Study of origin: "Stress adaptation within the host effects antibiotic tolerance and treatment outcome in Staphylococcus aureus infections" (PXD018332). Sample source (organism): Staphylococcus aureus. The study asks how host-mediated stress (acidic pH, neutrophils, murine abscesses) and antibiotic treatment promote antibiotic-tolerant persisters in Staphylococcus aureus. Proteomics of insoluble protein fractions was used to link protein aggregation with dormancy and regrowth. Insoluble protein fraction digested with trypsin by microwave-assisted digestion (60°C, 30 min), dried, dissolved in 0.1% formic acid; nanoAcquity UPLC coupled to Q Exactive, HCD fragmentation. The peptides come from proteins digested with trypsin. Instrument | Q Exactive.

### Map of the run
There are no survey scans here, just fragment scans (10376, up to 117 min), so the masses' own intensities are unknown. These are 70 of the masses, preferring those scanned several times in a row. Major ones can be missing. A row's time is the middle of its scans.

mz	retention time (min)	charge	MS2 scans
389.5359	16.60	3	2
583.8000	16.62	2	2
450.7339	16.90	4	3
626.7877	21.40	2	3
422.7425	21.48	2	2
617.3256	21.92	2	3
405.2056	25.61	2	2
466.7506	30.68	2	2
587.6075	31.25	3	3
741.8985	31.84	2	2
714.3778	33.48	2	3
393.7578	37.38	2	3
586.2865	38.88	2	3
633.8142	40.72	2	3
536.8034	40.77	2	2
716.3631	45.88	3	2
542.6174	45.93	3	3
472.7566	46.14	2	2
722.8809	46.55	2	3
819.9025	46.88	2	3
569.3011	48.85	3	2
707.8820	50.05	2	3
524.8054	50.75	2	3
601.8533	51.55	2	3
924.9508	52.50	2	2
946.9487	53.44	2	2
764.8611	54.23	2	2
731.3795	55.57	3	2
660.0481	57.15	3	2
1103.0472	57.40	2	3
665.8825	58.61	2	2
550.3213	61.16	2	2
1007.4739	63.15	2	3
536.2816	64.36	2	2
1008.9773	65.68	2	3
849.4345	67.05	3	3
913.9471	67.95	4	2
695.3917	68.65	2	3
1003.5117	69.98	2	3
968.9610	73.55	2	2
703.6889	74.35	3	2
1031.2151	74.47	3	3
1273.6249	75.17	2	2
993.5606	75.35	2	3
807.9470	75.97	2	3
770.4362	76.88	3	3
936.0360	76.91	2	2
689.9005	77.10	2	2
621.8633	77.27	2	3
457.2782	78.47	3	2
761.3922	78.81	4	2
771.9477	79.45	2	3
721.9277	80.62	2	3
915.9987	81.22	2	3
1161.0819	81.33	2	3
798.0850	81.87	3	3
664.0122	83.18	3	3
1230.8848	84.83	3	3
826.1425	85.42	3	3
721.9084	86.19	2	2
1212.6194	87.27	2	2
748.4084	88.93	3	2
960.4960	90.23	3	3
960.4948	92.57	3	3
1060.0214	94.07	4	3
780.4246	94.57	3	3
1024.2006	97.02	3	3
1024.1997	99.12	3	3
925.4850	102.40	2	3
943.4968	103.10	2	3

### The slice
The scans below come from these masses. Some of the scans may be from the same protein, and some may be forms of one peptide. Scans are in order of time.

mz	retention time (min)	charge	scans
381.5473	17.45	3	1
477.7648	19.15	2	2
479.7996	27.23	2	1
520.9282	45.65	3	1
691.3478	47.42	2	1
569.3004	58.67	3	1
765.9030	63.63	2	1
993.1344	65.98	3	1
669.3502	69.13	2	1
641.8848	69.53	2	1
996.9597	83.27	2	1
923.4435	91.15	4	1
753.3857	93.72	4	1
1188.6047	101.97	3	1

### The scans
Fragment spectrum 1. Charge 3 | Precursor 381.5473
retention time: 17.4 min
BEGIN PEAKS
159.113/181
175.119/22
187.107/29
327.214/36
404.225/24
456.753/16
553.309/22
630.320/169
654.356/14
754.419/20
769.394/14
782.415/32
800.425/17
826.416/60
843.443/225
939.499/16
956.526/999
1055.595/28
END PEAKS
Marked peaks: 175.119 (y1), 404.225 (y3), 630.320 (y5), 843.443 (y7), 956.526 (y8), 1055.595 (y9), 187.107 (b2), 769.394 (y6-NH3), 826.416 (y7-NH3), 939.499 (y8-NH3), 159.113 (a2), 327.214 (internal IGR)
Sequence: SVIGRPETQR
ID confidence: near certain

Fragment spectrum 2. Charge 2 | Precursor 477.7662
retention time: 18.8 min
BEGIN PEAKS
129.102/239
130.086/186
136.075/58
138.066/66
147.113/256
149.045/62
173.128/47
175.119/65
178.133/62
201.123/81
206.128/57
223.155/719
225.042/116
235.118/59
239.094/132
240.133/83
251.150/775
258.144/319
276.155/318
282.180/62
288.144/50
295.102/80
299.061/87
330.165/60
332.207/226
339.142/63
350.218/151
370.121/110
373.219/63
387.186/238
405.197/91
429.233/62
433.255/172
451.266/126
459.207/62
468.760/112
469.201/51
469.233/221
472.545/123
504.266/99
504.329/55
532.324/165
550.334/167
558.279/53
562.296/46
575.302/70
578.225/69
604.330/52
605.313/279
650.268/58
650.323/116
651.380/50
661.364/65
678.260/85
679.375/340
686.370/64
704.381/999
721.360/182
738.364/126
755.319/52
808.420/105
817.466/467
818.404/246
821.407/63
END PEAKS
Marked peaks: 147.113 (y1), 276.155 (y2), 405.197 (y3), 504.266 (y4), 605.313 (y5), 704.381 (y6), 817.466 (y7), 251.150 (b2), 350.218 (b3), 451.266 (b4), 550.334 (b5), 679.375 (b6), 808.420 (b7), 129.102 (y1-H2O), 130.086 (y1-NH3), 258.144 (y2-H2O), 387.186 (y3-H2O), 686.370 (y6-H2O), 332.207 (b3-H2O), 433.255 (b4-H2O), 532.324 (b5-H2O), 661.364 (b6-H2O), 223.155 (a2), 651.380 (a6), 468.760 (precursor-H2O²⁺), 173.128 (internal VT-CO), 201.123 (internal VT), 330.165 (internal TVE), 429.233 (internal VTVE), 459.207 (internal TVEE)
Sequence: HLVTVEEK
ID confidence: near certain

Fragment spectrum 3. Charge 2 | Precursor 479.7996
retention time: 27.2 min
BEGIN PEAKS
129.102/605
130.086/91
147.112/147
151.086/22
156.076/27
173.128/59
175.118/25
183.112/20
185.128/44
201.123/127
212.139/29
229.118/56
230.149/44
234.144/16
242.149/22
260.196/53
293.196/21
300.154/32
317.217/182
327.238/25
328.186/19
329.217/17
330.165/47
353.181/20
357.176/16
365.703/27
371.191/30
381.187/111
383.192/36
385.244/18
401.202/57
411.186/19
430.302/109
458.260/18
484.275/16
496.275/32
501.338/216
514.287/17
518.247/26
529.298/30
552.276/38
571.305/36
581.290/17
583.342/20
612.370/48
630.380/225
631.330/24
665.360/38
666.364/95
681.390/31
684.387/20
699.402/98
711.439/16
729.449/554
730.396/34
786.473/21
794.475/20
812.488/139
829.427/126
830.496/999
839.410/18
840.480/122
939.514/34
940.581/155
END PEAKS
Marked peaks: 147.112 (y1), 260.196 (y2), 317.217 (y3), 430.302 (y4), 501.338 (y5), 630.380 (y6), 729.449 (y7), 830.496 (y8), 230.149 (b2), 329.217 (b3), 458.260 (b4), 529.298 (b5), 699.402 (b7), 812.488 (b8), 129.102 (y1-H2O), 130.086 (y1-NH3), 612.370 (y6-H2O), 711.439 (y7-H2O), 212.139 (b2-H2O), 681.390 (b7-H2O), 794.475 (b8-H2O), 173.128 (internal TV-CO), 183.112 (internal TV-H2O), 185.128 (internal AL), 201.123 (internal TV), 229.118 (internal VE), 242.149 (internal ALG), 300.154 (internal VEA), 330.165 (internal TVE), 371.191 (internal EALG), 401.202 (internal TVEA)
Sequence: KTVEALGLK
ID confidence: near certain

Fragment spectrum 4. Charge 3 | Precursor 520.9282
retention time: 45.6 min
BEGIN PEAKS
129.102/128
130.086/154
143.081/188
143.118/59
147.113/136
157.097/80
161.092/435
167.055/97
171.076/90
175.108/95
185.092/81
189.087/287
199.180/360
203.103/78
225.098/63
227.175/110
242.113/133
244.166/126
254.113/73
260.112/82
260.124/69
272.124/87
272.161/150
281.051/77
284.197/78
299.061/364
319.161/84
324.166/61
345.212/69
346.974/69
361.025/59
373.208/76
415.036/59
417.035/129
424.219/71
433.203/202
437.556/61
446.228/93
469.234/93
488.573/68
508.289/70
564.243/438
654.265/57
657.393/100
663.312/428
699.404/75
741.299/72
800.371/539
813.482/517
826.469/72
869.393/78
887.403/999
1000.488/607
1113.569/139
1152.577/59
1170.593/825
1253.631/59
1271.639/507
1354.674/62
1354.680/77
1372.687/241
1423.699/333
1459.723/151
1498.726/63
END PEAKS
Marked peaks: 147.113 (y1), 319.161 (y3), 433.203 (y4), 564.243 (y5), 663.312 (y6), 800.371 (y7), 887.403 (y8), 1000.488 (y9), 1113.569 (y10), 1170.593 (y11), 1271.639 (y12), 1372.687 (y13), 1459.723 (y14), 189.087 (b2), 129.102 (y1-H2O), 130.086 (y1-NH3), 869.393 (y8-H2O), 1152.577 (y11-H2O), 1253.631 (y12-H2O), 1354.680 (y13-H2O), 171.076 (b2-H2O), 272.124 (b3-H2O), 161.092 (a2), 175.108 (internal TT-CO), 185.092 (internal TT-H2O), 199.180 (internal LL-CO), 203.103 (internal TT), 225.098 (internal SH), 227.175 (internal LL), 242.113 (internal TTG-H2O), 260.124 (internal TTG), 272.161 (internal TGL), 284.197 (internal GLL), 324.166 (internal SHV), 373.208 (internal TTGL)
Sequence: TSTTGLLSHVMNGDK
ID confidence: near certain

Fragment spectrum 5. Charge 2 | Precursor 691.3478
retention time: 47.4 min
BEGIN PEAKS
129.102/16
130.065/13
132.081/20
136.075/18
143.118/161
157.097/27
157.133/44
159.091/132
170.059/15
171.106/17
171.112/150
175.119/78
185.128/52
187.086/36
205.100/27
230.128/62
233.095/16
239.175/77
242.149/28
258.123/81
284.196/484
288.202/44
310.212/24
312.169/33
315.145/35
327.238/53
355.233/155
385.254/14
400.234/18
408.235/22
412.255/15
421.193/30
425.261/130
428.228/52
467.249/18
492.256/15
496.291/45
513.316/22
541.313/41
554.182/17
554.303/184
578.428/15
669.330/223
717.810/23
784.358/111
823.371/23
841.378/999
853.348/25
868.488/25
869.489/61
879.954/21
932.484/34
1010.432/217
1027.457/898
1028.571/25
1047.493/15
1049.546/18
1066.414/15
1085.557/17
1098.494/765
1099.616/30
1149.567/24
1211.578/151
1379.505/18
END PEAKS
Marked peaks: 175.119 (y1), 288.202 (y2), 425.261 (y3), 554.303 (y4), 669.330 (y5), 784.358 (y6), 841.378 (y7), 421.193 (y7²⁺), 1027.457 (y8), 1098.494 (y9), 1211.578 (y10), 171.112 (b2), 284.196 (b3), 355.233 (b4), 541.313 (b5), 408.235 (y3-NH3), 823.371 (y7-H2O), 1010.432 (y8-NH3), 143.118 (a2), 327.238 (a4), 513.316 (a5), 157.133 (internal IA-CO), 185.128 (internal IA), 230.128 (internal AW-CO), 258.123 (internal AW), 315.145 (internal AWG), 428.228 (internal IAWG), 159.091 (immonium W)
Sequence: GIIAWGDDEHLR
ID confidence: near certain

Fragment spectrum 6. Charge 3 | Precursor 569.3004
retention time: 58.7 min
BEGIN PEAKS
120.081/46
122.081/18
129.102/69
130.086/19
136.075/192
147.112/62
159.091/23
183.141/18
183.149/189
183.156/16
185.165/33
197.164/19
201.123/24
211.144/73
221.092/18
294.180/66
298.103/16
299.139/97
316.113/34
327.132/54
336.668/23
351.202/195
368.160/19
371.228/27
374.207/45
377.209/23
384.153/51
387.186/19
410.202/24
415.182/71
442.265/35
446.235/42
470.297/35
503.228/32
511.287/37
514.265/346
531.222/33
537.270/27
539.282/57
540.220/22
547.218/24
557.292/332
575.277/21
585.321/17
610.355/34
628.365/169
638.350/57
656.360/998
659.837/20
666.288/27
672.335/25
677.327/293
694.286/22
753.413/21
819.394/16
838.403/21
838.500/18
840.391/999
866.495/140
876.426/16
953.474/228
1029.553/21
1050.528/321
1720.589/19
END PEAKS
Marked peaks: 147.112 (y1), 294.180 (y2), 351.202 (y3), 514.265 (y4), 677.327 (y5), 840.391 (y6), 953.474 (y7), 1050.528 (y8), 371.228 (b3), 442.265 (b4), 557.292 (b5), 656.360 (b6), 753.413 (b7), 377.209 (b7²⁺), 866.495 (b8), 1029.553 (b9), 129.102 (y1-H2O), 130.086 (y1-NH3), 539.282 (b5-H2O), 638.350 (b6-H2O), 628.365 (a6), 838.500 (a8), 183.149 (internal PI-CO), 211.144 (internal PI), 221.092 (internal YG), 298.103 (internal EAD-H2O), 299.139 (internal YY-CO), 316.113 (internal EAD), 327.132 (internal YY), 368.160 (internal YGF), 374.207 (internal PIY), 384.153 (internal YYG), 415.182 (internal EADV), 531.222 (internal YYGF), 537.270 (internal PIYY), 547.218 (internal YYYG), 120.081 (immonium F), 136.075 (immonium Y)
Sequence: KIEADVPIYYYGFK
ID confidence: near certain

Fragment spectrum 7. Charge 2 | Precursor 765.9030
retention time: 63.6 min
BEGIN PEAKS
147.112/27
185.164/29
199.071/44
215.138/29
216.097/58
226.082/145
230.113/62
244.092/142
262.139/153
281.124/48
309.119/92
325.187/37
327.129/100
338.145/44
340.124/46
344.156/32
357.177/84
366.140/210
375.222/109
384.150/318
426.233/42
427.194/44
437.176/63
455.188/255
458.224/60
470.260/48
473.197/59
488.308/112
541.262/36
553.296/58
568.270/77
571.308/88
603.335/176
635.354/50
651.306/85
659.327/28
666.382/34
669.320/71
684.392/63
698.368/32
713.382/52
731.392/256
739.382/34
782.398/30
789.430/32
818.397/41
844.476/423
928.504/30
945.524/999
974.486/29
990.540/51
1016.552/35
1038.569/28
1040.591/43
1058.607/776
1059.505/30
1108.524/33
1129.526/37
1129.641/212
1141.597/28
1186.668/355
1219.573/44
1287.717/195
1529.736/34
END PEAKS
Marked peaks: 147.112 (y1), 262.139 (y2), 375.222 (y3), 488.308 (y4), 603.335 (y5), 731.392 (y6), 844.476 (y7), 945.524 (y8), 1058.607 (y9), 1129.641 (y10), 1186.668 (y11), 1287.717 (y12), 244.092 (b2), 473.197 (b5), 713.382 (y6-H2O), 928.504 (y8-NH3), 1040.591 (y9-H2O), 635.354 (y12-H2O²⁺), 226.082 (b2-H2O), 327.129 (b3-H2O), 384.150 (b4-H2O), 455.188 (b5-H2O), 568.270 (b6-H2O), 669.320 (b7-H2O), 782.398 (b8-H2O), 216.097 (a2), 215.138 (internal LT), 230.113 (internal TGA), 344.156 (internal NTGA), 357.177 (internal IQD), 458.224 (internal TIQD), 470.260 (internal IQDL)
Sequence: ENTGALTIQDLIDK
ID confidence: near certain

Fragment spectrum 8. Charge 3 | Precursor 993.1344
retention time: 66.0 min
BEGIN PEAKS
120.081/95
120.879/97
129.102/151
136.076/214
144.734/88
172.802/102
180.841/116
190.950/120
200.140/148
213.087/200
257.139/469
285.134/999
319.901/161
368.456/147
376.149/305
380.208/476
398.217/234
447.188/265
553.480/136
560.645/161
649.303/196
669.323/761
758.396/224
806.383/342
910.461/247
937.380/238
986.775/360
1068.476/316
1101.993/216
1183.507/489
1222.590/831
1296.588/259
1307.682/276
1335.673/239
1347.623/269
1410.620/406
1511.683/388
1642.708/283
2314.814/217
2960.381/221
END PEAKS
Marked peaks: 669.323 (y5), 806.383 (y6), 1068.476 (y8), 1183.507 (y9), 1296.588 (y10), 1410.620 (y11), 1511.683 (y12), 1642.708 (y13), 285.134 (b2), 398.217 (b3), 1222.590 (b10), 1335.673 (b11), 129.102 (y1-H2O), 380.208 (b3-H2O), 758.396 (b6-H2O), 257.139 (a2), 1307.682 (a11), 213.087 (internal PD), 376.149 (internal PDY), 447.188 (internal PDYA), 120.081 (immonium F), 136.076 (immonium Y)
Sequence: HFLSYKPDYAIMTNIDFDHPDYFK
ID confidence: very likely

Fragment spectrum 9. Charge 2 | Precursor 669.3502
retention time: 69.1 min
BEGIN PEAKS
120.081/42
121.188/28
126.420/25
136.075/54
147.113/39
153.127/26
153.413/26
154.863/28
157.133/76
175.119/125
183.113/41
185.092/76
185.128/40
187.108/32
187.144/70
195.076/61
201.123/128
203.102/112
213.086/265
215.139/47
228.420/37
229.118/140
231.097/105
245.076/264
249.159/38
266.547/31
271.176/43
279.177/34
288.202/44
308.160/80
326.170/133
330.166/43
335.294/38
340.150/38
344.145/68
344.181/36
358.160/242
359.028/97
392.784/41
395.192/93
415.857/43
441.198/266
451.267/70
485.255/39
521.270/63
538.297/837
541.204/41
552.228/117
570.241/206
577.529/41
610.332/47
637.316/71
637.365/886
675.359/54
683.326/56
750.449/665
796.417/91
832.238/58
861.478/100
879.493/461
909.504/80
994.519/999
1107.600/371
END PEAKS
Marked peaks: 175.119 (y1), 288.202 (y2), 451.267 (y3), 538.297 (y4), 637.365 (y5), 750.449 (y6), 879.493 (y7), 994.519 (y8), 1107.600 (y9), 231.097 (b2), 344.181 (b3), 271.176 (y2-NH3), 521.270 (y4-NH3), 861.478 (y7-H2O), 213.086 (b2-H2O), 326.170 (b3-H2O), 441.198 (b4-H2O), 570.241 (b5-H2O), 683.326 (b6-H2O), 203.102 (a2), 187.108 (internal VS), 187.144 (internal TL-CO), 201.123 (internal LD-CO), 215.139 (internal TL), 229.118 (internal LD), 245.076 (internal DE), 330.166 (internal TLD), 340.150 (internal LDE-H2O), 358.160 (internal LDE), 136.075 (immonium Y)
Sequence: ETLDELVSYIR
ID confidence: near certain

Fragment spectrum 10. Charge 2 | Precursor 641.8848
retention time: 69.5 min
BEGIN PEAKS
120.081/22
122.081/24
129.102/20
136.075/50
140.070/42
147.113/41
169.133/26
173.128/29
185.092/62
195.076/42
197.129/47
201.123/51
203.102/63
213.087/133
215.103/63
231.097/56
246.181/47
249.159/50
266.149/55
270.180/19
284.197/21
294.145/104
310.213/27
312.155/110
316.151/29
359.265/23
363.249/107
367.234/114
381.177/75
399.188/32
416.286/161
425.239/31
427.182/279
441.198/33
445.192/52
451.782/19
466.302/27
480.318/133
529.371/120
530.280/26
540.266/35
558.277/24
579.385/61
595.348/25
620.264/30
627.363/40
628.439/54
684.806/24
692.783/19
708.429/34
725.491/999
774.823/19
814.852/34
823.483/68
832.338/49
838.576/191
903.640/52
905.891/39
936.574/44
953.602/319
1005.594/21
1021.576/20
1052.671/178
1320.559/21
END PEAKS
Marked peaks: 147.113 (y1), 246.181 (y2), 359.265 (y3), 416.286 (y4), 529.371 (y5), 628.439 (y6), 725.491 (y7), 363.249 (y7²⁺), 838.576 (y8), 953.602 (y9), 1052.671 (y10), 231.097 (b2), 445.192 (b4), 558.277 (b5), 129.102 (y1-H2O), 936.574 (y9-NH3), 213.087 (b2-H2O), 312.155 (b3-H2O), 427.182 (b4-H2O), 540.266 (b5-H2O), 203.102 (a2), 530.280 (a5), 169.133 (internal PV-CO), 173.128 (internal TV-CO), 197.129 (internal PV), 201.123 (internal TV), 215.103 (internal VD), 270.180 (internal VIG), 284.197 (internal IGI), 310.213 (internal LPV), 316.151 (internal TVD), 367.234 (internal PVIG), 425.239 (internal VDLP), 480.318 (internal PVIGI), 579.385 (internal PVIGIV)
Sequence: ETVDLPVIGIVK
ID confidence: near certain

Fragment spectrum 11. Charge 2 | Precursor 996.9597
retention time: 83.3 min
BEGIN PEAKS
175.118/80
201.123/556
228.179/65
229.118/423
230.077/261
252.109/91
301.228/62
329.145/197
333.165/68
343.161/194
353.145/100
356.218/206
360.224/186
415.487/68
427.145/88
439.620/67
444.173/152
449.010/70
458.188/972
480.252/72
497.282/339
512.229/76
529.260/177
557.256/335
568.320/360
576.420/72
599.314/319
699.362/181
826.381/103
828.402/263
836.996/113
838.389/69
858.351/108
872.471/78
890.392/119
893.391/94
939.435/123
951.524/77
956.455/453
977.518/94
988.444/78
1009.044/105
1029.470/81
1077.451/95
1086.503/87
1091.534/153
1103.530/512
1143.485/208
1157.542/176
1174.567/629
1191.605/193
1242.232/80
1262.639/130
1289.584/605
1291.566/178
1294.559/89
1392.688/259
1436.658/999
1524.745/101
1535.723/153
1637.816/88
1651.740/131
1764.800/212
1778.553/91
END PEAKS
Marked peaks: 360.224 (y3), 497.282 (y4), 568.320 (y5), 699.362 (y6), 828.402 (y7), 956.455 (y8), 1103.530 (y9), 1174.567 (y10), 1289.584 (y11), 1436.658 (y12), 1535.723 (y13), 1764.800 (y15), 229.118 (b2), 343.161 (b3), 458.188 (b4), 557.256 (b5), 890.392 (b8), 1294.559 (b11), 480.252 (y4-NH3), 1086.503 (y9-NH3), 1157.542 (y10-NH3), 201.123 (a2), 529.260 (a5), 988.444 (precursor-NH3²⁺), 230.077 (internal ND), 252.109 (internal HN), 329.145 (internal NDV)
Sequence: DINDVFDAFQEMAHNVK
ID confidence: near certain

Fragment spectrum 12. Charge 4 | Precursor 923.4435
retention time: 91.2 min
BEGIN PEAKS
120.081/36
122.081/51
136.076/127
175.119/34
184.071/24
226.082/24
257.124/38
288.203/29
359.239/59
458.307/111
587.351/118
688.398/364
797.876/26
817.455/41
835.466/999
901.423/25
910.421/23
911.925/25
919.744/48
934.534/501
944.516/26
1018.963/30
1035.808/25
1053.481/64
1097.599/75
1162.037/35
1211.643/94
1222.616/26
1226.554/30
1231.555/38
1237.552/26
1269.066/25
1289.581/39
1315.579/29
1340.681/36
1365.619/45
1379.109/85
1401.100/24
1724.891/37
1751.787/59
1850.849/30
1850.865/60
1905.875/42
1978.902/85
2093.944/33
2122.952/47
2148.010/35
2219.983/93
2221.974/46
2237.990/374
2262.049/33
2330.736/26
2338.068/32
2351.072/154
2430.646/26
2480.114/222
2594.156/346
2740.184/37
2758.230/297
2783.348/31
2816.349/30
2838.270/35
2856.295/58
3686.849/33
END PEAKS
Marked peaks: 175.119 (y1), 288.203 (y2), 359.239 (y3), 458.307 (y4), 587.351 (y5), 688.398 (y6), 835.466 (y7), 934.534 (y8), 1097.599 (y9), 1211.643 (y10), 1340.681 (y11), 1315.579 (b13), 1751.787 (b17), 1850.849 (b18), 1978.902 (b19), 2122.952 (b21), 2237.990 (b22), 2351.072 (b23), 2480.114 (b24), 2594.156 (b25), 1379.109 (b26²⁺), 919.744 (b26³⁺), 2856.295 (b27), 817.455 (y7-H2O), 184.071 (b3-H2O), 2219.983 (b22-H2O), 1231.555 (b24-H2O²⁺), 2740.184 (b26-NH3), 2838.270 (b27-H2O), 120.081 (immonium F), 136.076 (immonium Y)
Sequence: GSGMSSLAQIMHDLGHEVQGSDIENYVFTEVALR
ID confidence: near certain

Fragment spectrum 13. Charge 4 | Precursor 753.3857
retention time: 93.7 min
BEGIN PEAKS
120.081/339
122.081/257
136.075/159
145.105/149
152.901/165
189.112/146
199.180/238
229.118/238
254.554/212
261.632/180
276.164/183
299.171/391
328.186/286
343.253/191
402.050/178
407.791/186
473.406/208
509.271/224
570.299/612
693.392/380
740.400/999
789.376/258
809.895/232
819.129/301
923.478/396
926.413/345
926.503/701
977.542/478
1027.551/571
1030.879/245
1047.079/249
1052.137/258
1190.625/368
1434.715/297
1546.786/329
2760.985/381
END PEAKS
Marked peaks: 570.299 (y6), 740.400 (y8), 926.503 (y10), 1027.551 (y11), 1546.786 (y15), 229.118 (b2), 328.186 (b3), 299.171 (internal LGQ), 120.081 (immonium F), 136.075 (immonium Y)
Sequence: LDVVSYNDFLGQIIDQYTSVAVTGAHGK
ID confidence: very likely

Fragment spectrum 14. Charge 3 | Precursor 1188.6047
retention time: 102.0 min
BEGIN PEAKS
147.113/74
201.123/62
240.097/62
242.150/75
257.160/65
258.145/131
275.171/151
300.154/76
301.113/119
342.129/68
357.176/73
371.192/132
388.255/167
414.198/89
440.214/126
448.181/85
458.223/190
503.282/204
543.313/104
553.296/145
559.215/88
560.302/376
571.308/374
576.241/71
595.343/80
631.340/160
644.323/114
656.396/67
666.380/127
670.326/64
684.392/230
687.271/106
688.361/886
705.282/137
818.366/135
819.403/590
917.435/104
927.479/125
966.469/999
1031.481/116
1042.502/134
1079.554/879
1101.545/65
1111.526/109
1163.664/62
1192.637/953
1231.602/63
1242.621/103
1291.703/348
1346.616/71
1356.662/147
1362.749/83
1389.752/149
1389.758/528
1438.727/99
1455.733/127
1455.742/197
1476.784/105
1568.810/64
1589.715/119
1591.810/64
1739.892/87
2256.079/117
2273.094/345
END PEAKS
Marked peaks: 147.113 (y1), 275.171 (y2), 388.255 (y3), 503.282 (y4), 560.302 (y5), 631.340 (y6), 688.361 (y7), 819.403 (y8), 966.469 (y9), 1079.554 (y10), 1192.637 (y11), 1291.703 (y12), 1362.749 (y13), 1476.784 (y14), 1591.810 (y15), 300.154 (b3), 371.192 (b4), 458.223 (b5), 571.308 (b6), 684.392 (b7), 927.479 (b9), 1042.502 (b10), 1242.621 (b12), 1356.662 (b13), 1455.733 (b14), 1568.810 (b15), 2273.094 (b21), 257.160 (y2-H2O), 258.145 (y2-NH3), 440.214 (b5-H2O), 553.296 (b6-H2O), 666.380 (b7-H2O), 1111.526 (b11-H2O), 2256.079 (b21-NH3), 543.313 (a6), 656.396 (a7), 201.123 (internal SL), 242.150 (internal IQ), 301.113 (internal DNA), 357.176 (internal INE), 414.198 (internal GDIQ), 448.181 (internal FDNA)
Sequence: IEGASLINEDSINVLEQFDNAVILFMGAGDIQK
ID confidence: near certain

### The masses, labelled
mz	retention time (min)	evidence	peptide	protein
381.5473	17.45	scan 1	SVIGRPETQR	rpmD
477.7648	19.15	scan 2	HLVTVEEK	rpmD
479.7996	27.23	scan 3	KTVEALGLK	rpmD
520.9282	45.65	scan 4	TSTTGLLSHVMNGDK	murC
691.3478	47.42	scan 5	GIIAWGDDEHLR	murC
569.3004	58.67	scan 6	KIEADVPIYYYGFK	murC
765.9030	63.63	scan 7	ENTGALTIQDLIDK	murC
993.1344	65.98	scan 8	HFLSYKPDYAIMTNIDFDHPDYFK	murC
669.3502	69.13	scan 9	ETLDELVSYIR	nanE
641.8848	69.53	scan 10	ETVDLPVIGIVK	nanE
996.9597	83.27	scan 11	DINDVFDAFQEMAHNVK	murC
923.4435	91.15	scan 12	GSGMSSLAQIMHDLGHEVQGSDIENYVFTEVALR	murC
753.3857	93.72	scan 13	LDVVSYNDFLGQIIDQYTSVAVTGAHGK	murC
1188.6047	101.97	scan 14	IEGASLINEDSINVLEQFDNAVILFMGAGDIQK	a variant or close relative of murC

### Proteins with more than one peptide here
- Scans 1, 2 and 3: 3 peptides of Large ribosomal subunit protein uL30 (rpmD, P0A0F9). These scans cover residues 11-29 and 52-59 of its 59 residues.
- Scans 4, 5, 6, 7, 8, 11, 12, 13 and 14: 9 peptides of UDP-N-acetylmuramate--L-alanine ligase (murC, O31211) or of its close relatives.
- Scans 9 and 10: 2 peptides of Putative N-acetylmannosamine-6-phosphate 2-epimerase (nanE, P65516). These scans cover residues 52-63 and 103-113 of its 222 residues.